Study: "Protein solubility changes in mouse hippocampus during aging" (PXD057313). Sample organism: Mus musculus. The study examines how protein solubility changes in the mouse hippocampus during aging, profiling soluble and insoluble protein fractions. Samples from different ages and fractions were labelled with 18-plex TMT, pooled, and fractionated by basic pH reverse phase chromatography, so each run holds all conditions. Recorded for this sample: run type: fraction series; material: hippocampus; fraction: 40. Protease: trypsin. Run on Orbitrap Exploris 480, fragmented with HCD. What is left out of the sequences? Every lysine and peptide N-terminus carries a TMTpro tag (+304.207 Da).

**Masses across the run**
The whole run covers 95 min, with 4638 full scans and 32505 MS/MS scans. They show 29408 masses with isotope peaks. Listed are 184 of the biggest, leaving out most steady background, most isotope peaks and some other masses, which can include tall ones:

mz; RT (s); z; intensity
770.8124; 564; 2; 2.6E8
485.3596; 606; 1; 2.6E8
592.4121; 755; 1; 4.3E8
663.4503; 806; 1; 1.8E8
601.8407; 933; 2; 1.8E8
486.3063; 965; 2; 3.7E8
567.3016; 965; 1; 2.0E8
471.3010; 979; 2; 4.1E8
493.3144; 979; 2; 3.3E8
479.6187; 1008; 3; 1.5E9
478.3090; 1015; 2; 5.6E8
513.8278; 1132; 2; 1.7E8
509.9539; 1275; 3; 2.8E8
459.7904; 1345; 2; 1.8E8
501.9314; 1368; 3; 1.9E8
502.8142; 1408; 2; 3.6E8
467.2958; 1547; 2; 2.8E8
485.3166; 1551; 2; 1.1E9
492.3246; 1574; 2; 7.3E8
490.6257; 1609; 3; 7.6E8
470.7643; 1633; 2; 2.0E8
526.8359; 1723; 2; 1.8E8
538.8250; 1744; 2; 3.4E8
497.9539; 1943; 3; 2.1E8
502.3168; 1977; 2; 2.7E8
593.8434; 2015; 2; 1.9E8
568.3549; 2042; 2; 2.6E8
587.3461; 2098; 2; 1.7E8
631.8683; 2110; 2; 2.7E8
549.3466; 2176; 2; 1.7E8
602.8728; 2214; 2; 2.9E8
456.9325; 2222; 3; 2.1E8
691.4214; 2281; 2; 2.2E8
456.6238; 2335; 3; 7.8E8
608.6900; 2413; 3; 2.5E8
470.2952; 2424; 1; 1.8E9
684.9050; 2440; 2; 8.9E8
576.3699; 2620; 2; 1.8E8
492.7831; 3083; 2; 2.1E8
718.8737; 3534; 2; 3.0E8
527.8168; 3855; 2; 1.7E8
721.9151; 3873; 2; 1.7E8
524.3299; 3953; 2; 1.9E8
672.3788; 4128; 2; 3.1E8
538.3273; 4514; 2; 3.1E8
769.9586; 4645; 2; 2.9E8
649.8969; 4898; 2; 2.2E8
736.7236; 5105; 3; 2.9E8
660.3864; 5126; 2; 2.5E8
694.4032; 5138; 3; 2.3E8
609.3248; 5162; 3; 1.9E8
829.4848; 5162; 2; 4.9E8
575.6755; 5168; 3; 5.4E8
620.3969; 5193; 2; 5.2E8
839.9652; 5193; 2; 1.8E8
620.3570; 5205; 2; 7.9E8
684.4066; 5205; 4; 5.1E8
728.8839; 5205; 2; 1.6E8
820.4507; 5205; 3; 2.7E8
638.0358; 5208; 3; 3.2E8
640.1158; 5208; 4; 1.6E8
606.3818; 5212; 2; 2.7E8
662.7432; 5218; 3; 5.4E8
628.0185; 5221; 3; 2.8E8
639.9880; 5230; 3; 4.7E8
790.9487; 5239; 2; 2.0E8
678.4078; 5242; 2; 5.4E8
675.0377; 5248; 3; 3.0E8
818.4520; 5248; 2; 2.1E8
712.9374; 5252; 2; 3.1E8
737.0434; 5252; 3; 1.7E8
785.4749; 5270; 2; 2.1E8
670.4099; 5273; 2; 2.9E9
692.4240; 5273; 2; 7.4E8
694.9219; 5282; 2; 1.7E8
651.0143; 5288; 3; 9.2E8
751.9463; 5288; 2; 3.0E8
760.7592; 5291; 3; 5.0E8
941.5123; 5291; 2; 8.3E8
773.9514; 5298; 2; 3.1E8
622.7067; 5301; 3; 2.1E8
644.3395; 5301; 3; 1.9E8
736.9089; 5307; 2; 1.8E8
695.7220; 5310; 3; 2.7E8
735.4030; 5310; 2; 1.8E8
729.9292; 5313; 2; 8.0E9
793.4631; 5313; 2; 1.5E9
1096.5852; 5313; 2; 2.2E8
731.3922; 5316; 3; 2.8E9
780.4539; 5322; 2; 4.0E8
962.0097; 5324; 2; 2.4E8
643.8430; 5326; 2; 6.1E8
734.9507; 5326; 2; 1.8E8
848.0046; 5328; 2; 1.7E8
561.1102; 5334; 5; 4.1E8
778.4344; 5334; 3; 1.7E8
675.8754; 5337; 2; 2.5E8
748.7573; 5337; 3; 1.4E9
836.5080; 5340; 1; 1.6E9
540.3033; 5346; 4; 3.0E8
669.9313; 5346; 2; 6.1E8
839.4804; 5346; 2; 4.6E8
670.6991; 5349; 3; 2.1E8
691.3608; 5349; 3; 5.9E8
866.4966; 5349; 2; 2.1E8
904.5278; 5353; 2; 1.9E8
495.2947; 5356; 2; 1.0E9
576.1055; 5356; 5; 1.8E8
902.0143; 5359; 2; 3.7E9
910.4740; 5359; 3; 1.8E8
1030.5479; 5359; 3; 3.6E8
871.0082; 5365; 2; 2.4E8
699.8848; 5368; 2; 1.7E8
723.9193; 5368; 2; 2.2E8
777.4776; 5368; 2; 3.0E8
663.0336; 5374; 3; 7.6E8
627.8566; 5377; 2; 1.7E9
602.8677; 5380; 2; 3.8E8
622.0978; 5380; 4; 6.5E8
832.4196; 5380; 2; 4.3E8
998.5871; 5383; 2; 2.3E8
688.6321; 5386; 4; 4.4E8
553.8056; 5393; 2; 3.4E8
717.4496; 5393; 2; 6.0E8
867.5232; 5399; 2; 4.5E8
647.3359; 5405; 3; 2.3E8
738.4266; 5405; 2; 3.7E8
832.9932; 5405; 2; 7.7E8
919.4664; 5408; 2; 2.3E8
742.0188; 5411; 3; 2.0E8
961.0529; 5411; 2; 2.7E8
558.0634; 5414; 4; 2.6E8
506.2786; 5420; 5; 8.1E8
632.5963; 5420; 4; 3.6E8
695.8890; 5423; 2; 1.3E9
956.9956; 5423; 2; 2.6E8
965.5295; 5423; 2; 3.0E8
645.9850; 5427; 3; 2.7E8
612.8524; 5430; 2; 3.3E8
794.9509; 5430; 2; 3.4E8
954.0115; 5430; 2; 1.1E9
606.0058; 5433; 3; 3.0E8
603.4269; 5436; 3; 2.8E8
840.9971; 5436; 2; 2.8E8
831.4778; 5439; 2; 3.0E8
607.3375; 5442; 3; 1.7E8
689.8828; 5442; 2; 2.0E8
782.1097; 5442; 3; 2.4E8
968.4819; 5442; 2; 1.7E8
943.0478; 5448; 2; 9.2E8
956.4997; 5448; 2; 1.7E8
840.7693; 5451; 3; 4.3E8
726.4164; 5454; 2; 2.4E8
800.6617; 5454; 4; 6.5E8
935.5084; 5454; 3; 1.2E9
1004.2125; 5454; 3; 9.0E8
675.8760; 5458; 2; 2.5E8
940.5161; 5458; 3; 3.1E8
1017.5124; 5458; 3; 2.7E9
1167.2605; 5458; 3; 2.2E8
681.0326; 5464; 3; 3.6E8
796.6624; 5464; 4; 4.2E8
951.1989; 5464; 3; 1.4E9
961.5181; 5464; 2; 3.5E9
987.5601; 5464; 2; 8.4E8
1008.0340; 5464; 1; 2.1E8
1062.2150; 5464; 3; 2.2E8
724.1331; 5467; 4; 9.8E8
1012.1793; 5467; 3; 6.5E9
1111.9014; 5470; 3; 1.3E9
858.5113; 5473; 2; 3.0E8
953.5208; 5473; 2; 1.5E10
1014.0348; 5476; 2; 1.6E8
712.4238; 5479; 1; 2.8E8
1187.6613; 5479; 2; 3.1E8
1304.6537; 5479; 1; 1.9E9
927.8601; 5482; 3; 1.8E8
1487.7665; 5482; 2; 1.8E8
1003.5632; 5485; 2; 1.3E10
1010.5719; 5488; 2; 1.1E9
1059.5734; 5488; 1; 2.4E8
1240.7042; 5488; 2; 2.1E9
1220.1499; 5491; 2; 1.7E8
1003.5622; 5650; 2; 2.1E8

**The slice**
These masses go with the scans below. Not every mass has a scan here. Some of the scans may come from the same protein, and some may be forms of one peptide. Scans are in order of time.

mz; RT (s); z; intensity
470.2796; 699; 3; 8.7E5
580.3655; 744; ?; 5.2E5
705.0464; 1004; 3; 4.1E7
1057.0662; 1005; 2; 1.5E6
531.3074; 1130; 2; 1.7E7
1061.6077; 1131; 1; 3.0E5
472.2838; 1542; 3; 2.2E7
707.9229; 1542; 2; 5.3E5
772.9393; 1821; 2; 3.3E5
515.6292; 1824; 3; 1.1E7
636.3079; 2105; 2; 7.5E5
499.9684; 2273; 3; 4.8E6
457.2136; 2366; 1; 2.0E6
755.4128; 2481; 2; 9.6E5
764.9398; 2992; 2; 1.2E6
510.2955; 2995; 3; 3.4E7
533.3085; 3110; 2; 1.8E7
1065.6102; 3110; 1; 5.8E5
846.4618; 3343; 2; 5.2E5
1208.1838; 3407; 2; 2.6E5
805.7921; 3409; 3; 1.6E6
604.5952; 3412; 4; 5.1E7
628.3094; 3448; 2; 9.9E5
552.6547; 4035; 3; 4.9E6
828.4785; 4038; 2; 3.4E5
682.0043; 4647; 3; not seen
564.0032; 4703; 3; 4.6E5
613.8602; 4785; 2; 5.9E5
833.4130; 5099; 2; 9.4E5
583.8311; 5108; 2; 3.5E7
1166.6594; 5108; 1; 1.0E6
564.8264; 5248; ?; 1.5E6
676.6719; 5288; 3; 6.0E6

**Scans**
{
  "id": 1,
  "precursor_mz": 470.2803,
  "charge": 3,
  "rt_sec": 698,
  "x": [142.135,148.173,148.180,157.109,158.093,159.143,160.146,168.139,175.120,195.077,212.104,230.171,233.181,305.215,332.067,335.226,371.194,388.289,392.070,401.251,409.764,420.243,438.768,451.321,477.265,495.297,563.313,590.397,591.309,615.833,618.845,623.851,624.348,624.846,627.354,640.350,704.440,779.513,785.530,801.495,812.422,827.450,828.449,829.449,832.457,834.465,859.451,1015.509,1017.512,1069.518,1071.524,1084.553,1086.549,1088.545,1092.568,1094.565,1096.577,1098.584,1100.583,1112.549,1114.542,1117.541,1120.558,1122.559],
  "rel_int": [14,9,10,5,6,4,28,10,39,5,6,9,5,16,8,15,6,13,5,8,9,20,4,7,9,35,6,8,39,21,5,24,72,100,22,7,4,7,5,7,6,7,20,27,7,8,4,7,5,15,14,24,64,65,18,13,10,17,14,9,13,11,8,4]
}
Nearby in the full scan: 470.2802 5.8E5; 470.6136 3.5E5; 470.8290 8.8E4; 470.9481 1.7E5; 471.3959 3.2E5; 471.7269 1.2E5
Best hit: DGNPNKR
Assignment confidence: 0.90
Lower-ranked matches: none in contention
Protein: Ankyrin repeat and IBR domain-containing protein 1 (Ankib1, Q6ZPS6)
Peak annotations:
  175.120 y1
  409.764 y4^2+
  495.297 y6^2+
  420.243 b1
  477.265 b2
  591.309 b3
  157.109 y1-H2O
  158.093 y1-NH3
  590.397 y2-NH3
  704.440 y3-NH3
  801.495 y4-NH3
  401.251 y4-NH3^2+
  563.313 a3
  305.215 tag ion

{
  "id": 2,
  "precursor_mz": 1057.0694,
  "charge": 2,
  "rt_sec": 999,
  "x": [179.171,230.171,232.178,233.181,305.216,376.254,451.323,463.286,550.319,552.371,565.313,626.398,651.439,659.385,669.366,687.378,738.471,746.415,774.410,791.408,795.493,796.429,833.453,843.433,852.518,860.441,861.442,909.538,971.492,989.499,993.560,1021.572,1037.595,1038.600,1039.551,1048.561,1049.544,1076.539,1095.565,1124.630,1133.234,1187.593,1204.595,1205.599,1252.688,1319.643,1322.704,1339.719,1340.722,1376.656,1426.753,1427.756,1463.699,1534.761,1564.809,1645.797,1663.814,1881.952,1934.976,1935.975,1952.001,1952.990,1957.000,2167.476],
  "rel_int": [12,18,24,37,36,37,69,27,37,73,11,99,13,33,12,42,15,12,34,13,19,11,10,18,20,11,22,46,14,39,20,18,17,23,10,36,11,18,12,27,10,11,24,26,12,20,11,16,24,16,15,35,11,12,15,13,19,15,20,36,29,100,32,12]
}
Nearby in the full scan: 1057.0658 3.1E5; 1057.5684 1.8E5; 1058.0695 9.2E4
Best hit: ASSHSSQSQGGGSVTK
Assignment confidence: 0.99
Lower-ranked matches: none in contention
Protein: Prelamin-A/C (Lmna, P48678)
Peak annotations:
  451.323 y1
  552.371 y2
  651.439 y3
  738.471 y4
  795.493 y5
  852.518 y6
  909.538 y7
  1037.595 y8
  1124.630 y9
  1252.688 y10
  1339.719 y11
  1426.753 y12
  376.254 b1
  463.286 b2
  550.319 b3
  687.378 b4
  774.410 b5
  861.442 b6
  989.499 b7
  1076.539 b8
  1204.595 b9
  1322.704 y11-NH3
  860.441 y15-H2O^2+
  669.366 b4-H2O
  843.433 b6-H2O
  971.492 b7-H2O
  1645.797 b15-NH3
  659.385 a4
  746.415 a5
  833.453 a6
  1048.561 p-NH3^2+
  305.216 tag ion
  1205.599 b9 iso1
  1340.722 y11 iso1

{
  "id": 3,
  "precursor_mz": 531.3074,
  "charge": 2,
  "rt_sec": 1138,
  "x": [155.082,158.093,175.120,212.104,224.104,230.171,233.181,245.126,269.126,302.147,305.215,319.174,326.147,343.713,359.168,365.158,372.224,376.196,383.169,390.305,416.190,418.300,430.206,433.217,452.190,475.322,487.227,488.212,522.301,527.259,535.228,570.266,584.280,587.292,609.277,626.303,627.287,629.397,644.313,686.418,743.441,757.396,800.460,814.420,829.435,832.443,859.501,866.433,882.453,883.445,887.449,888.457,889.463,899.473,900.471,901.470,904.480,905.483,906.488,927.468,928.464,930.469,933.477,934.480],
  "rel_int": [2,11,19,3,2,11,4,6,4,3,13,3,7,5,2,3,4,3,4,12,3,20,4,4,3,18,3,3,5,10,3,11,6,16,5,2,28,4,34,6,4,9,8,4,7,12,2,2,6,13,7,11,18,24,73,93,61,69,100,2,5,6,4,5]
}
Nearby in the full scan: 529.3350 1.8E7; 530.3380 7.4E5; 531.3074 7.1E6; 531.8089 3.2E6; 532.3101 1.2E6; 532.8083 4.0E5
Best hit: LGPGGGGSR
Assignment confidence: 0.99
Lower-ranked matches: none in contention
Protein: Transmembrane protein 11, mitochondrial (Tmem11, Q8BK08)
Peak annotations:
  175.120 y1
  319.174 y3
  376.196 y4
  433.217 y5
  587.292 y7
  644.313 y8
  418.300 b1
  475.322 b2
  629.397 b4
  686.418 b5
  743.441 b6
  800.460 b7
  158.093 y1-NH3
  245.126 y2-NH3
  302.147 y3-NH3
  359.168 y4-NH3
  416.190 y5-NH3
  570.266 y7-NH3
  626.303 y8-H2O
  627.287 y8-NH3
  390.305 a1
  522.301 p-H2O^2+
  212.104 GPG internal
  269.126 GPGG internal
  326.147 PGGGG internal
  305.215 tag ion

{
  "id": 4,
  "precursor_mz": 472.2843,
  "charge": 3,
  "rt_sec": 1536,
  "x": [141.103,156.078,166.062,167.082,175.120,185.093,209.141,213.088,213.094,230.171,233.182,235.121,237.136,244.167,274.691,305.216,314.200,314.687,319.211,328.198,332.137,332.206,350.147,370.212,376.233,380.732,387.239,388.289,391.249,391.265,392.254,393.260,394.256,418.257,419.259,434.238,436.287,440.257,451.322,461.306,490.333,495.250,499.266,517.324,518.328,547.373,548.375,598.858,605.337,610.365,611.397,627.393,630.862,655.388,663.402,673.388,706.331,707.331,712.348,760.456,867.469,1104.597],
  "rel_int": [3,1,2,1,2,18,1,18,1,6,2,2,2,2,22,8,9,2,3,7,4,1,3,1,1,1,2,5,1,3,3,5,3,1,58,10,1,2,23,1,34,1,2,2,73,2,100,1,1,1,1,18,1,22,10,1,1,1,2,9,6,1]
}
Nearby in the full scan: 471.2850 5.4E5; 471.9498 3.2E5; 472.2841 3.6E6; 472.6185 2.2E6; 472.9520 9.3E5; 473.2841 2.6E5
Best hit: NVHPDPK
Assignment confidence: 0.98
Lower-ranked matches: none in contention
Protein: G-protein coupled receptor-associated protein LMBRD2 (Lmbrd2, Q8C561)
Peak annotations:
  451.322 y1
  548.375 y2
  274.691 y2^2+
  663.402 y3
  332.206 y3^2+
  760.456 y4
  380.732 y4^2+
  419.259 b1
  518.328 b2
  655.388 b3
  328.198 b3^2+
  867.469 b5
  434.238 b5^2+
  440.257 y5-H2O^2+
  391.265 a1
  490.333 a2
  627.393 a3
  185.093 PD-CO internal
  209.141 VH-CO internal
  213.088 PD internal
  235.121 HP internal
  237.136 VH internal
  350.147 HPD internal
  305.216 tag ion

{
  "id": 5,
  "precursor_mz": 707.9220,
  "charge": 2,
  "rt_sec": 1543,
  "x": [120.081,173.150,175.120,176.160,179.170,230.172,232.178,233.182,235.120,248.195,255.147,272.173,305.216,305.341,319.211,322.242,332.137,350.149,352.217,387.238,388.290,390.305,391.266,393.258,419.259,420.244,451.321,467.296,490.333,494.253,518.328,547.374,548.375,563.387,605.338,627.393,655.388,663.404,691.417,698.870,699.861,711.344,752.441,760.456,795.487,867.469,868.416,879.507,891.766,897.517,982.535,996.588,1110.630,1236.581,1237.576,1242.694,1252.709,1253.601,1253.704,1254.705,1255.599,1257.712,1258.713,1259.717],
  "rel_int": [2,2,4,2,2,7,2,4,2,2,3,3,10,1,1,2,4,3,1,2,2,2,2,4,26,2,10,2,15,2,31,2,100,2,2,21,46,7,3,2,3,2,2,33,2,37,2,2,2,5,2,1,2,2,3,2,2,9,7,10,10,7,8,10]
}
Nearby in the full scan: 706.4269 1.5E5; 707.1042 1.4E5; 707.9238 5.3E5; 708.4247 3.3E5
Same neutral mass as scan 4, in a different charge state and at about the same time. Shared peaks include scan 4's b1, b2, b3, b5, y1, y2, y3 and y4.
Best hit: NVHPDPK
Assignment confidence: 0.98
Lower-ranked matches: none in contention
Protein: G-protein coupled receptor-associated protein LMBRD2 (Lmbrd2, Q8C561)
Peak annotations:
  451.321 y1
  548.375 y2
  663.404 y3
  760.456 y4
  897.517 y5
  996.588 y6
  419.259 b1
  518.328 b2
  655.388 b3
  752.441 b4
  867.469 b5
  879.507 y5-H2O
  391.266 a1
  490.333 a2
  627.393 a3
  235.120 HP internal
  350.149 HPD internal
  305.216 tag ion

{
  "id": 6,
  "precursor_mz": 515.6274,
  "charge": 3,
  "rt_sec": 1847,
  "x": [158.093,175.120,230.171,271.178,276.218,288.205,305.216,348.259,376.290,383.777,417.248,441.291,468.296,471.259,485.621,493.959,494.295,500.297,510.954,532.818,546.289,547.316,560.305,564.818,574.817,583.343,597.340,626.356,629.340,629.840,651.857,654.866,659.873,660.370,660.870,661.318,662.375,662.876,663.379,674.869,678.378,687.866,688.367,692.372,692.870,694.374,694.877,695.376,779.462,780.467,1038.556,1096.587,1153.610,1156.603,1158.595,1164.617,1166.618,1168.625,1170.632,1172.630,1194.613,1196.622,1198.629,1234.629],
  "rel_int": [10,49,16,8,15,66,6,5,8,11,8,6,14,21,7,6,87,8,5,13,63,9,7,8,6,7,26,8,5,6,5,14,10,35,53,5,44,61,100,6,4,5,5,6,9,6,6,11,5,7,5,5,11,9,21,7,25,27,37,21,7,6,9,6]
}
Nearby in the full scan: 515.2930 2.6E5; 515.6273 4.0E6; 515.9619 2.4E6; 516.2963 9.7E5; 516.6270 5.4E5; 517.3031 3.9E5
Best hit: M(ox)KDEELR
Assignment confidence: 0.99
Lower-ranked matches: none in contention
Protein: Septin-5 (Septin5, Q9Z2Q6)
Peak annotations:
  175.120 y1
  288.205 y2
  417.248 y3
  546.289 y4
  661.318 y5
  547.316 y6^2+
  500.297 b3^2+
  564.818 b4^2+
  629.340 b5^2+
  158.093 y1-NH3
  271.178 y2-NH3
  494.295 p-CH4SO^3+
  305.216 tag ion
  629.840 b5^2+ iso1

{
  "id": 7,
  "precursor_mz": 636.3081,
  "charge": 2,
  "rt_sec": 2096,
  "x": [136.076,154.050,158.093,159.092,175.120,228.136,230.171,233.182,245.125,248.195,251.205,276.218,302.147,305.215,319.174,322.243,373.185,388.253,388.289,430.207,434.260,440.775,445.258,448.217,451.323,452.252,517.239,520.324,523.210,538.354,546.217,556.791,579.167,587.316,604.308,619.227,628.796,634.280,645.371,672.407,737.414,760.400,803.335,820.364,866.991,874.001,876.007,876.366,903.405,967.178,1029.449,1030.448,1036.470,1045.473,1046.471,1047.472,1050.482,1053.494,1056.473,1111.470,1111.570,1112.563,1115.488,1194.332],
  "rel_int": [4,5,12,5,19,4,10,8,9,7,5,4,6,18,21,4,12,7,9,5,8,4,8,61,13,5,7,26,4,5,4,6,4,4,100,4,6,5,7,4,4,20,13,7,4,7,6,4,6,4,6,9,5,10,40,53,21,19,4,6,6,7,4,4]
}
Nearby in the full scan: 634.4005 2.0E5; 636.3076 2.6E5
Best hit: M(ox)WADEGSR
Assignment confidence: 0.99
Lower-ranked matches: none in contention
Protein: Neuropilin and tolloid-like protein 1 (Neto1, Q8R4I7) (or a close relative)
Peak annotations:
  175.120 y1
  319.174 y3
  448.217 y4
  634.280 y6
  820.364 y7
  452.252 b1
  158.093 y1-NH3
  245.125 y2-NH3
  302.147 y3-NH3
  430.207 y4-H2O
  546.217 y5-NH3
  803.335 y7-NH3
  645.371 b3-CH4SO
  760.400 b4-CH4SO
  604.308 p-CH4SO^2+
  159.092 immonium W
  305.215 tag ion

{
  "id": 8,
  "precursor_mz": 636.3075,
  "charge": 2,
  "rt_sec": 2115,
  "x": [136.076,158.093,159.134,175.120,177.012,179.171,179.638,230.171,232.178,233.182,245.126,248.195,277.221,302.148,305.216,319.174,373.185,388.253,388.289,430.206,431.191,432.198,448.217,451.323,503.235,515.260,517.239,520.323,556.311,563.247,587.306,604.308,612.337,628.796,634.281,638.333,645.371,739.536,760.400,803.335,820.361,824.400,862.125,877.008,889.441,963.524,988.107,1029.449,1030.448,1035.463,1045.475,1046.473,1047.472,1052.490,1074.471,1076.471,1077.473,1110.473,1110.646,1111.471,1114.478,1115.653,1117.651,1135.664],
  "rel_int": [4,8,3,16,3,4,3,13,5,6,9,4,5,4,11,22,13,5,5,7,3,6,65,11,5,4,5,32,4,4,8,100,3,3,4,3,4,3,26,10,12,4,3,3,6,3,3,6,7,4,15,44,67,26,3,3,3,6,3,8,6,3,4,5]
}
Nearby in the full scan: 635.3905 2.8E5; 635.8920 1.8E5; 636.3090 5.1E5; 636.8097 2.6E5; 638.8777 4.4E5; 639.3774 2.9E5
The same precursor as scan 7 and at about the same time. Recurring here: scan 7's y1, y3, y4, y6 and y7.
Best hit: M(ox)WADEGSR
Assignment confidence: 0.99
Lower-ranked matches: none in contention
Protein: Neuropilin and tolloid-like protein 1 (Neto1, Q8R4I7) (or a close relative)
Peak annotations:
  175.120 y1
  319.174 y3
  448.217 y4
  563.247 y5
  634.281 y6
  820.361 y7
  638.333 b2
  824.400 b4
  158.093 y1-NH3
  245.126 y2-NH3
  302.148 y3-NH3
  430.206 y4-H2O
  431.191 y4-NH3
  803.335 y7-NH3
  645.371 b3-CH4SO
  760.400 b4-CH4SO
  889.441 b5-CH4SO
  604.308 p-CH4SO^2+
  305.216 tag ion

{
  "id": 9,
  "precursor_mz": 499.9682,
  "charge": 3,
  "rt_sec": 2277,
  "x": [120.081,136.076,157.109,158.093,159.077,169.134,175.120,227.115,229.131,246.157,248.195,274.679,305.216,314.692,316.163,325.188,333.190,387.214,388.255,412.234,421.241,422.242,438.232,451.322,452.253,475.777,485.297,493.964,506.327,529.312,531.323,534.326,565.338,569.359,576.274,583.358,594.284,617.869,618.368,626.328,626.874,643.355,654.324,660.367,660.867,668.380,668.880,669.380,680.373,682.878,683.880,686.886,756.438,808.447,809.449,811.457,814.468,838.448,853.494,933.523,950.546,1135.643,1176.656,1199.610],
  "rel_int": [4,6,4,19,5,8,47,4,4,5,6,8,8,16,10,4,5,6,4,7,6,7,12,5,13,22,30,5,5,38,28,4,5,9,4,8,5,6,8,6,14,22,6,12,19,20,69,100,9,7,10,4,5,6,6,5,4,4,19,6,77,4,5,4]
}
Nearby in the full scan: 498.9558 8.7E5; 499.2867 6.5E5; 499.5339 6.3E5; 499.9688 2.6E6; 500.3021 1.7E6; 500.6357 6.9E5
Best hit: SRPPLNPVSAR
Assignment confidence: 0.99
Lower-ranked matches: none in contention
Protein: Protein spire homolog 1 (Spire1, Q52KF3)
Peak annotations:
  175.120 y1
  246.157 y2
  333.190 y3
  529.312 y5
  643.355 y6
  756.438 y7
  853.494 y8
  950.546 y9
  475.777 y9^2+
  274.679 b2^2+
  485.297 b6^2+
  583.358 b8^2+
  626.874 b9^2+
  157.109 y1-H2O
  158.093 y1-NH3
  229.131 y2-NH3
  316.163 y3-NH3
  626.328 y6-NH3
  933.523 y9-NH3
  531.323 b2-NH3
  314.692 b3-NH3^2+
  617.869 b9-H2O^2+
  493.964 p-H2O^3+
  159.077 SA internal
  325.188 PLN internal
  422.242 PPLN internal
  618.368 PPLNPV internal
  305.216 tag ion

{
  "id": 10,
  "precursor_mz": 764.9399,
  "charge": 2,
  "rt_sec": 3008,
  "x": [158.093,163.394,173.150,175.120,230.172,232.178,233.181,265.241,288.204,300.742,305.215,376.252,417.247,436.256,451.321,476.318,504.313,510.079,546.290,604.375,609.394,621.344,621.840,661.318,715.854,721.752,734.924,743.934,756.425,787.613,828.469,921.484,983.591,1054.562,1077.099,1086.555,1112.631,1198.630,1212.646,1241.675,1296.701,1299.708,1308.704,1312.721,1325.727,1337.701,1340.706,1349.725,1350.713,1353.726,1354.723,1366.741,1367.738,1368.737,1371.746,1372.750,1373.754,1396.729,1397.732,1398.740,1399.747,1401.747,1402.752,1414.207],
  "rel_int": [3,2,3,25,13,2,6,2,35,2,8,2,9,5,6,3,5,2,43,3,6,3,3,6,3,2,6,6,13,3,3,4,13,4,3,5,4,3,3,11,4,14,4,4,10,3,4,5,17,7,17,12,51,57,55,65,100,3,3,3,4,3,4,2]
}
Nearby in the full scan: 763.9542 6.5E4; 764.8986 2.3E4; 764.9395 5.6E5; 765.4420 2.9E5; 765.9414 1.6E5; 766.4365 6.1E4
Relative to scan 6, the neutral mass is about 16.00 Da lighter. Recurring here: scan 6's y1, y2, y3, y4 and y5. Moved by the same mass, divided by the ion's charge: scan 6's b5^2+ to 621.344.
Best hit: MKDEELR
Assignment confidence: 0.98
Lower-ranked matches: none in contention
Protein: Septin-5 (Septin5, Q9Z2Q6)
Peak annotations:
  175.120 y1
  288.204 y2
  417.247 y3
  546.290 y4
  661.318 y5
  436.256 b1
  983.591 b3
  1112.631 b4
  1241.675 b5
  621.344 b5^2+
  158.093 y1-NH3
  756.425 p-NH3^2+
  305.215 tag ion

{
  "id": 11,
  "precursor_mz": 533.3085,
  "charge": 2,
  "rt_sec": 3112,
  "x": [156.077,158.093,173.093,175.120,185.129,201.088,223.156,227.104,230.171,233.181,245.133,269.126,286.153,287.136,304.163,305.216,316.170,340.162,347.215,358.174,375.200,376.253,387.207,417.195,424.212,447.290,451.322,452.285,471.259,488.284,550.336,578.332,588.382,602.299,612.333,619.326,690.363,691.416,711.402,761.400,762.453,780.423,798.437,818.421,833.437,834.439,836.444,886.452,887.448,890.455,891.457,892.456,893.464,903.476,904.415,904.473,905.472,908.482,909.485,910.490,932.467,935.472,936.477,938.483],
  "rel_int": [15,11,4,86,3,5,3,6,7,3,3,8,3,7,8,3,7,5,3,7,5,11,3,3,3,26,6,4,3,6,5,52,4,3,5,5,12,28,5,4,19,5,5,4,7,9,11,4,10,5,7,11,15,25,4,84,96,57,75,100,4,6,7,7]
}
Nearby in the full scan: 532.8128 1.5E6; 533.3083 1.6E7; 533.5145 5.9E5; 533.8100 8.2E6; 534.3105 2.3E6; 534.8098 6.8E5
Best hit: AAMLAER
Assignment confidence: 0.99
Lower-ranked matches: none in contention
Protein: Dynamin-3 (Dnm3, Q8BZ98)
Peak annotations:
  175.120 y1
  304.163 y2
  375.200 y3
  488.284 y4
  619.326 y5
  690.363 y6
  376.253 b1
  447.290 b2
  578.332 b3
  691.416 b4
  762.453 b5
  158.093 y1-NH3
  286.153 y2-H2O
  287.136 y2-NH3
  358.174 y3-NH3
  471.259 y4-NH3
  602.299 y5-NH3
  550.336 a3
  316.170 AML internal
  387.207 AMLA internal
  305.216 tag ion

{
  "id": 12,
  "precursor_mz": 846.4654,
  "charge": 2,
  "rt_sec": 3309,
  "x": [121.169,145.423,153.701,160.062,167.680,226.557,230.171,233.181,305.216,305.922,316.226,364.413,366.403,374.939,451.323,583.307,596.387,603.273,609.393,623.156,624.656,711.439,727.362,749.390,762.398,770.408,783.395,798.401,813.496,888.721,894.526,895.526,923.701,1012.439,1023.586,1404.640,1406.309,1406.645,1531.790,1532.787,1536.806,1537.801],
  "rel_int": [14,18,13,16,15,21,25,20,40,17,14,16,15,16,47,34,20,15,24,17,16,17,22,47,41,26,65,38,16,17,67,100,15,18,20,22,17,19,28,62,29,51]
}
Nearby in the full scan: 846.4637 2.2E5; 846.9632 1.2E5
Best hit: YDSGAPSTGTK
Assignment confidence: 0.98
Lower-ranked matches: none in contention
Protein: Nuclear receptor corepressor 2 (Ncor2, Q9WU42)
Peak annotations:
  451.323 y1
  609.393 y3
  894.526 y6
  583.307 b2
  727.362 b4
  798.401 b5
  770.408 a5
  305.216 tag ion

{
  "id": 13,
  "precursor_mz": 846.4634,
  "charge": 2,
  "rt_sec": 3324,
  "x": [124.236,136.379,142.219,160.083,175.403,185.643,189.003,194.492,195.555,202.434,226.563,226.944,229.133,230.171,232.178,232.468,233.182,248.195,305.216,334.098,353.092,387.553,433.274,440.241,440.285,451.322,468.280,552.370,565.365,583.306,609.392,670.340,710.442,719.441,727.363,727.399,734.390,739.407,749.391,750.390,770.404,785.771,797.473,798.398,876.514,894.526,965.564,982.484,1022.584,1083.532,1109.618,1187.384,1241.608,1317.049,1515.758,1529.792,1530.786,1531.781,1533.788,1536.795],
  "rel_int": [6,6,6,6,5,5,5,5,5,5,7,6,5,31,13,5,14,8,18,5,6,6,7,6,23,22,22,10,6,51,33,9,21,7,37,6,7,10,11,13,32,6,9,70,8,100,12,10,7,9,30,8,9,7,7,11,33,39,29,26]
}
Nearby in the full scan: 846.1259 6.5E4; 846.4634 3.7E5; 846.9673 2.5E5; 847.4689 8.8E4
The same precursor as scan 12 and at about the same time. Recurring here: scan 12's b2, b4, b5, y1, y3 and y6.
Best hit: YDSGAPSTGTK
Assignment confidence: 0.99
Lower-ranked matches: none in contention
Protein: Nuclear receptor corepressor 2 (Ncor2, Q9WU42)
Peak annotations:
  451.322 y1
  552.370 y2
  609.392 y3
  710.442 y4
  797.473 y5
  894.526 y6
  965.564 y7
  1022.584 y8
  1109.618 y9
  468.280 b1
  583.306 b2
  670.340 b3
  727.363 b4
  798.398 b5
  982.484 b7
  1083.532 b8
  1241.608 b10
  876.514 y6-H2O
  440.285 a1
  770.404 a5
  305.216 tag ion

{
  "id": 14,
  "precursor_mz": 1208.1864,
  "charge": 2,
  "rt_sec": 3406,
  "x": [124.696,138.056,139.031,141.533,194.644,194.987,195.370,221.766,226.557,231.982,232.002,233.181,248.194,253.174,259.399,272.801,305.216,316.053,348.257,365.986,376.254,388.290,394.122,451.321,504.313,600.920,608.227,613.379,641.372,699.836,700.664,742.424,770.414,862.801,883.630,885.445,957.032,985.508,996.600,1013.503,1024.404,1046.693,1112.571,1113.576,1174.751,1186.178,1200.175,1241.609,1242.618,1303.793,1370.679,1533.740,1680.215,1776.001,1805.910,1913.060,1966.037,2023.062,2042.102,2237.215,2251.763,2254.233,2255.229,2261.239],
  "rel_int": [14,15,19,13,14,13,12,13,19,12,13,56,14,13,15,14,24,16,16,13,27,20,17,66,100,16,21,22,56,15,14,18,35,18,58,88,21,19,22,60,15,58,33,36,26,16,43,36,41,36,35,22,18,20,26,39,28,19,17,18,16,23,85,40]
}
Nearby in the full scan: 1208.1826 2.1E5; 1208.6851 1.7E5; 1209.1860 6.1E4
Best hit: AQHEDQVEQYKK
Assignment confidence: 0.99
Lower-ranked matches: none in contention
Protein: Prelamin-A/C (Lmna, P48678)
Peak annotations:
  451.321 y1
  883.630 y2
  1046.693 y3
  1174.751 y4
  1303.793 y5
  376.254 b1
  504.313 b2
  641.372 b3
  770.414 b4
  885.445 b5
  1013.503 b6
  1112.571 b7
  1241.609 b8
  348.257 a1
  613.379 a3
  742.424 a4
  985.508 a6
  305.216 tag ion
  1113.576 b7 iso1
  1242.618 b8 iso1

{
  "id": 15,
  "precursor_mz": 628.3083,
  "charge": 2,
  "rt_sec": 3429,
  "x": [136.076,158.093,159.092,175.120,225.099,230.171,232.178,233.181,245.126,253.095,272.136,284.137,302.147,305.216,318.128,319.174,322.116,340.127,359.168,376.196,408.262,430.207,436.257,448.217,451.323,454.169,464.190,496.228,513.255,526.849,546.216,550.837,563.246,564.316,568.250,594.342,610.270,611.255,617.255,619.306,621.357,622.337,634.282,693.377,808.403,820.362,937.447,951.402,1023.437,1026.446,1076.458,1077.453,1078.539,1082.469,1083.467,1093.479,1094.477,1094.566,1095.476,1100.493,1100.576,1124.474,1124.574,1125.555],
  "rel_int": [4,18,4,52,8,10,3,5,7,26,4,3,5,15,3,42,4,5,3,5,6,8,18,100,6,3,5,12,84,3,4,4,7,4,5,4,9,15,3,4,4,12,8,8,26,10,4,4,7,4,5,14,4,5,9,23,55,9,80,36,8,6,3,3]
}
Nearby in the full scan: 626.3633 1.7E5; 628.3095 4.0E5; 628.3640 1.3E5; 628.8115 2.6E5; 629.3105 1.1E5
Compared with scan 8, this peptide measures about 16.00 Da lighter. Recurring here: scan 8's y1, y3, y4, y5, y6 and y7. Moved by the same mass: scan 8's b2 to 622.337, b4 to 808.403.
Best hit: MWADEGSR
Assignment confidence: 0.99
Lower-ranked matches: none in contention
Protein: Neuropilin and tolloid-like protein 1 (Neto1, Q8R4I7) (or a close relative)
Peak annotations:
  175.120 y1
  319.174 y3
  448.217 y4
  563.246 y5
  634.282 y6
  820.362 y7
  436.257 b1
  622.337 b2
  693.377 b3
  808.403 b4
  937.447 b5
  158.093 y1-NH3
  245.126 y2-NH3
  302.147 y3-NH3
  430.207 y4-H2O
  546.216 y5-NH3
  617.255 y6-NH3
  408.262 a1
  594.342 a2
  619.306 p-H2O^2+
  159.092 immonium W
  305.216 tag ion

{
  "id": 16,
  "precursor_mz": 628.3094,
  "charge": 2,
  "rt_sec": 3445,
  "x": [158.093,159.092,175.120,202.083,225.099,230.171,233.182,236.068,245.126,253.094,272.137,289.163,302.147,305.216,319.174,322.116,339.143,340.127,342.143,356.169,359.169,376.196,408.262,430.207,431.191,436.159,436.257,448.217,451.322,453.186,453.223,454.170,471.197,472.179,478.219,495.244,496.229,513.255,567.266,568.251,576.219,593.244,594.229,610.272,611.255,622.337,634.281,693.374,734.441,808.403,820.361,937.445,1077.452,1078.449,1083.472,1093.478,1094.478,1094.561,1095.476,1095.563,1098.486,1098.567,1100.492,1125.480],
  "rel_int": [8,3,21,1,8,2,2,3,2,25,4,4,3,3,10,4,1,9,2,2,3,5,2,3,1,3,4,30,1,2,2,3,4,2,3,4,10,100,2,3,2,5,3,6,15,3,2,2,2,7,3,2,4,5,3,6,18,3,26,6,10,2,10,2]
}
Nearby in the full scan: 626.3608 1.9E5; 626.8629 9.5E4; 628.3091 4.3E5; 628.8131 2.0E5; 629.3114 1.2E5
The same precursor as scan 15 and at about the same time. The peaks in common include that scan's b3, b4, b5, y1, y3, y4, y6 and y7.
Best hit: MWADEGSR
Assignment confidence: 0.99
Lower-ranked matches: none in contention
Protein: Neuropilin and tolloid-like protein 1 (Neto1, Q8R4I7) (or a close relative)
Peak annotations:
  175.120 y1
  319.174 y3
  448.217 y4
  634.281 y6
  820.361 y7
  436.257 b1
  622.337 b2
  693.374 b3
  808.403 b4
  937.445 b5
  158.093 y1-NH3
  245.126 y2-NH3
  302.147 y3-NH3
  430.207 y4-H2O
  431.191 y4-NH3
  408.262 a1
  159.092 immonium W
  305.216 tag ion

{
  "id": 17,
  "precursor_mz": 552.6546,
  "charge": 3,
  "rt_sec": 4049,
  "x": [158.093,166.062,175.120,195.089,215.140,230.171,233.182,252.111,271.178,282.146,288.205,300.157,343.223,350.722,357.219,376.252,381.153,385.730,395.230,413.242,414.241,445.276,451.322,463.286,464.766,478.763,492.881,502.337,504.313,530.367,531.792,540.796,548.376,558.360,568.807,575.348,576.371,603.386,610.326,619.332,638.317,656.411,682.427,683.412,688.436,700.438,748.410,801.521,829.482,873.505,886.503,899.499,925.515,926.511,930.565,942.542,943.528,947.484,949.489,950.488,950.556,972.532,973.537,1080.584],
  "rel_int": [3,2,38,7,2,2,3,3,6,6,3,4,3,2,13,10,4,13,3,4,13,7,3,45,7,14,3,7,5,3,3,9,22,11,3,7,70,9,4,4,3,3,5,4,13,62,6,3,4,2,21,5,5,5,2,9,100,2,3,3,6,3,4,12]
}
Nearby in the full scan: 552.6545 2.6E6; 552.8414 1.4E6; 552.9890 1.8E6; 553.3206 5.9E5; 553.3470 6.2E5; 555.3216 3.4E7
Best hit: ASLHGGEPTTIIR
Assignment confidence: 0.99
Lower-ranked matches: none in contention
Protein: Nidogen-1 (Nid1, P10493)
Peak annotations:
  175.120 y1
  288.205 y2
  502.337 y4
  603.386 y5
  700.438 y6
  350.722 y6^2+
  829.482 y7
  886.503 y8
  943.528 y9
  1080.584 y10
  540.796 y10^2+
  376.252 b1
  463.286 b2
  576.371 b3
  357.219 b4^2+
  385.730 b5^2+
  414.241 b6^2+
  478.763 b7^2+
  158.093 y1-NH3
  271.178 y2-NH3
  682.427 y6-H2O
  683.412 y6-NH3
  925.515 y9-H2O
  531.792 y10-H2O^2+
  445.276 b2-H2O
  558.360 b3-H2O
  568.807 b9-H2O^2+
  619.332 b10-H2O^2+
  548.376 a3
  195.089 HG internal
  215.140 TI internal
  252.111 HGG internal
  282.146 PTT-H2O internal
  300.157 PTT internal
  381.153 HGGE internal
  413.242 PTTI internal
  926.511 y9-H2O iso1

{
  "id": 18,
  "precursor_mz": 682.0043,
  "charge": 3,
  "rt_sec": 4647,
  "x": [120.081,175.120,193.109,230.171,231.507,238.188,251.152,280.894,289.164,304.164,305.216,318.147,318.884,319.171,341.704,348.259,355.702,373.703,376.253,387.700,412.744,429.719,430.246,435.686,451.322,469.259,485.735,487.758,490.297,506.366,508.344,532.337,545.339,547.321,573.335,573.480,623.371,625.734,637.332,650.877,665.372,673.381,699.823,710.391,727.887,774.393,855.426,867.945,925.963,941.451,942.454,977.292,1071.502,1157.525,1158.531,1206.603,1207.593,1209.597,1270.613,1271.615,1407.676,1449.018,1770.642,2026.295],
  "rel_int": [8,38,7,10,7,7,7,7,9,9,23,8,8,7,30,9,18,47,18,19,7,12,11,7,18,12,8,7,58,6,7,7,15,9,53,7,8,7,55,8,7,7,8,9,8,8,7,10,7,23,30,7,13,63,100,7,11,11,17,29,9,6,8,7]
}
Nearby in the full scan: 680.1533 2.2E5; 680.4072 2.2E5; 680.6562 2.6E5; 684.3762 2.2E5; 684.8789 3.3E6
Best hit: ANM(ox)HISESQQEFFR
Assignment confidence: 0.99
Lower-ranked matches: none in contention
Protein: Uncharacterized protein C1orf21 homolog (Q8K207)
Peak annotations:
  175.120 y1
  469.259 y3
  941.451 y7
  1157.525 y9
  1270.613 y10
  1407.676 y11
  376.253 b1
  490.297 b2
  637.332 b3
  774.393 b4
  387.700 b4^2+
  487.758 b6^2+
  573.335 b3-CH4SO
  710.391 b4-CH4SO
  348.259 a1
  120.081 immonium F
  305.216 tag ion

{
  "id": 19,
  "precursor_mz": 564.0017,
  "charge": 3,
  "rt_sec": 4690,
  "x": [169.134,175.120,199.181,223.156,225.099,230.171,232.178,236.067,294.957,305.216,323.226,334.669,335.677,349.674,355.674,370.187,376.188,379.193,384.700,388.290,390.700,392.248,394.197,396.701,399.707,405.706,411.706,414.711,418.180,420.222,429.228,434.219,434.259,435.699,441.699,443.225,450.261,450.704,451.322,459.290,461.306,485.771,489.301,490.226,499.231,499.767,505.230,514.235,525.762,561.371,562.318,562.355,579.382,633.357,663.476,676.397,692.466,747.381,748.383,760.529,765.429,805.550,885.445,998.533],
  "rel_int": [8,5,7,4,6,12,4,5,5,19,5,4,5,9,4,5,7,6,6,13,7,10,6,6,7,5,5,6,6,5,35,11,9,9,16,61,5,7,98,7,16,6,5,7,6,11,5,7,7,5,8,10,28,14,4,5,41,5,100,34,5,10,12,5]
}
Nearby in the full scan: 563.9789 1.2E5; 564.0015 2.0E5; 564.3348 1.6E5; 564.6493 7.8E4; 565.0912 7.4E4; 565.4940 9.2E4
Best hit: EQADHLLQK
Assignment confidence: 0.99
Lower-ranked matches: none in contention
Protein: Histone-lysine N-methyltransferase SETD2 (Setd2, E9Q5F9)
Peak annotations:
  451.322 y1
  579.382 y2
  692.466 y3
  805.550 y4
  434.259 b1
  562.318 b2
  633.357 b3
  748.383 b4
  885.445 b5
  443.225 b5^2+
  998.533 b6
  499.767 b6^2+
  561.371 y2-H2O
  562.355 y2-NH3
  434.219 b5-H2O^2+
  305.216 tag ion

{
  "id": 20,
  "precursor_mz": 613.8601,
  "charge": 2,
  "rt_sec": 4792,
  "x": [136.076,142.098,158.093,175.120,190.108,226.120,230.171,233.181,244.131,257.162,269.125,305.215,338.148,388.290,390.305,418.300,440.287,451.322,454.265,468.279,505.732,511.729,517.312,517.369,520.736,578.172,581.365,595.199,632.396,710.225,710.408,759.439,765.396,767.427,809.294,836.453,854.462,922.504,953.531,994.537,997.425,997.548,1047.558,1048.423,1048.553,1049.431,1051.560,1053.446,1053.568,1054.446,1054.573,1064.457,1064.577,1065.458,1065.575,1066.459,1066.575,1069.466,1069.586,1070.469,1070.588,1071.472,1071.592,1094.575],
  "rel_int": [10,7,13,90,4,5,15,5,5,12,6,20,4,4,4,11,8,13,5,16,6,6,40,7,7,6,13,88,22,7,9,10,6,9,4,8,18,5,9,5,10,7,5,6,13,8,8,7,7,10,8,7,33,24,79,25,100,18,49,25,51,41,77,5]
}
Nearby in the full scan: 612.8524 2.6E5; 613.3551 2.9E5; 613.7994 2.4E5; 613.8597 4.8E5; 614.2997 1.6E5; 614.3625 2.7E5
Best hit: YLEGSVVR
Assignment confidence: 0.99
Lower-ranked matches: none in contention
Protein: Sushi domain-containing protein 2 (Susd2, Q9DBX3)
Peak annotations:
  175.120 y1
  517.312 y5
  759.439 y7
  468.279 b1
  581.365 b2
  710.408 b3
  767.427 b4
  854.462 b5
  953.531 b6
  158.093 y1-NH3
  257.162 y2-NH3
  836.453 b5-H2O
  440.287 a1
  226.120 GSV-H2O internal
  244.131 GSV internal
  136.076 immonium Y
  305.215 tag ion

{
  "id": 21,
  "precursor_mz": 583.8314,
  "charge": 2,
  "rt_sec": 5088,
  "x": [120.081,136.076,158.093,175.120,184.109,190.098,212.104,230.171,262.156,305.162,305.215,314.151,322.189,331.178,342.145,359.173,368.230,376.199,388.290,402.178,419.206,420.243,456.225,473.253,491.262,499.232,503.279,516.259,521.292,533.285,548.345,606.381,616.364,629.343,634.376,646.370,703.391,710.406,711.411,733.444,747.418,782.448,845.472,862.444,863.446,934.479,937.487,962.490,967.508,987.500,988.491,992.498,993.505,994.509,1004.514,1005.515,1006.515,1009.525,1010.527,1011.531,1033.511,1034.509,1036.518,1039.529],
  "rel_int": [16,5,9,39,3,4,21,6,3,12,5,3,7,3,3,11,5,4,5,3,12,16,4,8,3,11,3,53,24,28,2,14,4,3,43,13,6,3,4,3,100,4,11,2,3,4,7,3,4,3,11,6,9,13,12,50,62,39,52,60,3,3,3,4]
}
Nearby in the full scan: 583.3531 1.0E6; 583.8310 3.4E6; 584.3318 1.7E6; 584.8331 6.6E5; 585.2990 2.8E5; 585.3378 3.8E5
Best hit: DTLPNFR
Assignment confidence: 0.95
Lower-ranked matches: none in contention
Protein: Dynamin-3 (Dnm3, Q8BZ98)
Peak annotations:
  175.120 y1
  322.189 y2
  533.285 y4
  646.370 y5
  747.418 y6
  420.243 b1
  521.292 b2
  634.376 b3
  845.472 b5
  158.093 y1-NH3
  305.162 y2-NH3
  419.206 y3-NH3
  516.259 y4-NH3
  629.343 y5-NH3
  503.279 b2-H2O
  616.364 b3-H2O
  606.381 a3
  184.109 PN-CO internal
  212.104 PN internal
  359.173 PNF internal
  120.081 immonium F
  305.215 tag ion

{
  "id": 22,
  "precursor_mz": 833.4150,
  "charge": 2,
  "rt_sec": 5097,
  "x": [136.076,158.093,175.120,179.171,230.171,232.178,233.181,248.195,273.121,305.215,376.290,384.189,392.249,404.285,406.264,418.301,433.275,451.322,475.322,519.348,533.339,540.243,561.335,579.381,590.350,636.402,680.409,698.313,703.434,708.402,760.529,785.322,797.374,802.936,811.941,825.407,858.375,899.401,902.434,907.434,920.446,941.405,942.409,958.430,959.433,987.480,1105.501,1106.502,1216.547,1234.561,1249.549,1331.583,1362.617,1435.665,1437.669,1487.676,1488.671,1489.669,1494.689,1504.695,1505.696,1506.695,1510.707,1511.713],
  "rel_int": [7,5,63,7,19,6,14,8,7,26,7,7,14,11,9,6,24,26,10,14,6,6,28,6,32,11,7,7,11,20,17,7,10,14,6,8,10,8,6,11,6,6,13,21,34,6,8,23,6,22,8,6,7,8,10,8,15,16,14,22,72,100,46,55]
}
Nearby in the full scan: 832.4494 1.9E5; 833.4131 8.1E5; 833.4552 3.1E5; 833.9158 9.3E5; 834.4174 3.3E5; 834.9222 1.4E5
Best hit: QQFPYGTSYDR
Assignment confidence: 0.99
Lower-ranked matches: none in contention
Protein: AT-rich interactive domain-containing protein 1B (Arid1b, E9Q4N7)
Peak annotations:
  175.120 y1
  540.243 y4
  698.313 y6
  958.430 y8
  1105.501 y9
  433.275 b1
  561.335 b2
  708.402 b3
  158.093 y1-NH3
  273.121 y2-NH3
  941.405 y8-NH3
  533.339 a2
  680.409 a3
  136.076 immonium Y
  305.215 tag ion

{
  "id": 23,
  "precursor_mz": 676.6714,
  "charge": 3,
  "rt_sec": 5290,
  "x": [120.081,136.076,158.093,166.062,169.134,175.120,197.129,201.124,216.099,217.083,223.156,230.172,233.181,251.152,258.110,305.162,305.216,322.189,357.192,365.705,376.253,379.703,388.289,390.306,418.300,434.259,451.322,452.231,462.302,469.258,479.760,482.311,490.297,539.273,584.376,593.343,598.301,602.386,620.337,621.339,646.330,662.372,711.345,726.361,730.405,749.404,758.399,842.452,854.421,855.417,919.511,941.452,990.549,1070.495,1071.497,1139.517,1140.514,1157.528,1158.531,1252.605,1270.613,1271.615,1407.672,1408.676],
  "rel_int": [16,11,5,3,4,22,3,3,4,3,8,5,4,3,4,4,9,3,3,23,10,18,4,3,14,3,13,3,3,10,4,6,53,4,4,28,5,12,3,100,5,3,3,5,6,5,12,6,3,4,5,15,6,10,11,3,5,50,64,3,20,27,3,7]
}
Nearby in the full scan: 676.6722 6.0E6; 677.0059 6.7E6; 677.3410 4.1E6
Against scan 18, the neutral mass is about 16.00 Da lighter. Shared peaks include that scan's b1, b2, y1, y3, y7, y9, y10 and y11. Moved by the same mass, divided by the ion's charge: scan 18's b3 to 621.339, b4 to 758.399, b4^2+ to 379.703, b6^2+ to 479.760.
Best hit: ANMHISESQQEFFR
Assignment confidence: 0.99
Lower-ranked matches: none in contention
Protein: Uncharacterized protein C1orf21 homolog (Q8K207)
Peak annotations:
  175.120 y1
  322.189 y2
  469.258 y3
  598.301 y4
  726.361 y5
  854.421 y6
  941.452 y7
  1070.495 y8
  1157.528 y9
  1270.613 y10
  1407.672 y11
  376.253 b1
  490.297 b2
  621.339 b3
  758.399 b4
  379.703 b4^2+
  479.760 b6^2+
  158.093 y1-NH3
  305.162 y2-NH3
  452.231 y3-NH3
  1139.517 y9-H2O
  1252.605 y10-H2O
  462.302 a2
  593.343 a3
  730.405 a4
  201.124 IS internal
  216.099 SQ internal
  217.083 SE internal
  223.156 HI-CO internal
  251.152 HI internal
  258.110 QE internal
  120.081 immonium F
  305.216 tag ion
  855.417 y6 iso1
  1071.497 y8 iso1
  1158.531 y9 iso1
  1271.615 y10 iso1

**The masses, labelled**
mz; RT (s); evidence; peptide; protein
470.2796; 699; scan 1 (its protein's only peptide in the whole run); DGNPNKR; Ankib1 (rests on one peptide)
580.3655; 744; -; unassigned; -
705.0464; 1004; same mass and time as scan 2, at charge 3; ASSHSSQSQGGGSVTK; Lmna
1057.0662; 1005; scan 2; ASSHSSQSQGGGSVTK; Lmna
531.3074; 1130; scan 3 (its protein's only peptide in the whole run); LGPGGGGSR; Tmem11 (rests on one peptide)
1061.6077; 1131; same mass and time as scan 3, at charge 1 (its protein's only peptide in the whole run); LGPGGGGSR; Tmem11 (rests on one peptide)
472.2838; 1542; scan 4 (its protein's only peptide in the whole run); NVHPDPK; Lmbrd2 (rests on one peptide)
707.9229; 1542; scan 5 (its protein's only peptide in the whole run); NVHPDPK; Lmbrd2 (rests on one peptide)
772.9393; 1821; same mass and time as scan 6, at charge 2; M(ox)KDEELR; Septin5
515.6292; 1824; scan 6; M(ox)KDEELR; Septin5
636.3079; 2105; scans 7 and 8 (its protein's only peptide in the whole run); M(ox)WADEGSR; Neto1 (or a close relative) (rests on one peptide)
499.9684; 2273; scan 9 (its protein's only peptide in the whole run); SRPPLNPVSAR; Spire1 (rests on one peptide)
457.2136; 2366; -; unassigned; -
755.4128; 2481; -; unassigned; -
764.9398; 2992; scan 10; MKDEELR; Septin5
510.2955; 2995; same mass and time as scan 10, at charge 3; MKDEELR; Septin5
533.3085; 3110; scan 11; AAMLAER; Dnm3
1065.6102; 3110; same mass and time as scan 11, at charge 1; AAMLAER; Dnm3
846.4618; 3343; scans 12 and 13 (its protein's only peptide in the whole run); YDSGAPSTGTK; Ncor2 (rests on one peptide)
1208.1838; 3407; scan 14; AQHEDQVEQYKK; Lmna
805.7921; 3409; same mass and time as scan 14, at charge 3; AQHEDQVEQYKK; Lmna
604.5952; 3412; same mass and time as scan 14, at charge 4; AQHEDQVEQYKK; Lmna
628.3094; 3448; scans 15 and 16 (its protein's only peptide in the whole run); MWADEGSR; Neto1 (or a close relative) (rests on one peptide)
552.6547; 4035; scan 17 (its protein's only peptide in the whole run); ASLHGGEPTTIIR; Nid1 (rests on one peptide)
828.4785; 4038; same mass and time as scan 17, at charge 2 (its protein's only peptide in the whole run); ASLHGGEPTTIIR; Nid1 (rests on one peptide)
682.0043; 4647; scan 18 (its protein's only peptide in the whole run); ANM(ox)HISESQQEFFR; Uncharacterized protein C1orf21 homolog (Q8K207) (rests on one peptide)
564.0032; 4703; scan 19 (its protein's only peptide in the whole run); EQADHLLQK; Setd2 (rests on one peptide)
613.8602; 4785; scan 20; YLEGSVVR; Susd2
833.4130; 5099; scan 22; QQFPYGTSYDR; Arid1b
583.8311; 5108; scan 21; DTLPNFR; Dnm3
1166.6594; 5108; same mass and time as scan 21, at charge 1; DTLPNFR; Dnm3
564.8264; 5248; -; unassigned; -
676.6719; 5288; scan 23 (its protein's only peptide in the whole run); ANMHISESQQEFFR; Uncharacterized protein C1orf21 homolog (Q8K207) (rests on one peptide)

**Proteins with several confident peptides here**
- Scans 2 and 14: 2 peptides of Prelamin-A/C (Lmna, P48678). These scans cover residues 250-261 and 402-417 of its 665 residues.
- Scans 11 and 21: 2 peptides of Dynamin-3 (Dnm3, Q8BZ98). These scans cover residues 250-256 and 291-297 of its 863 residues.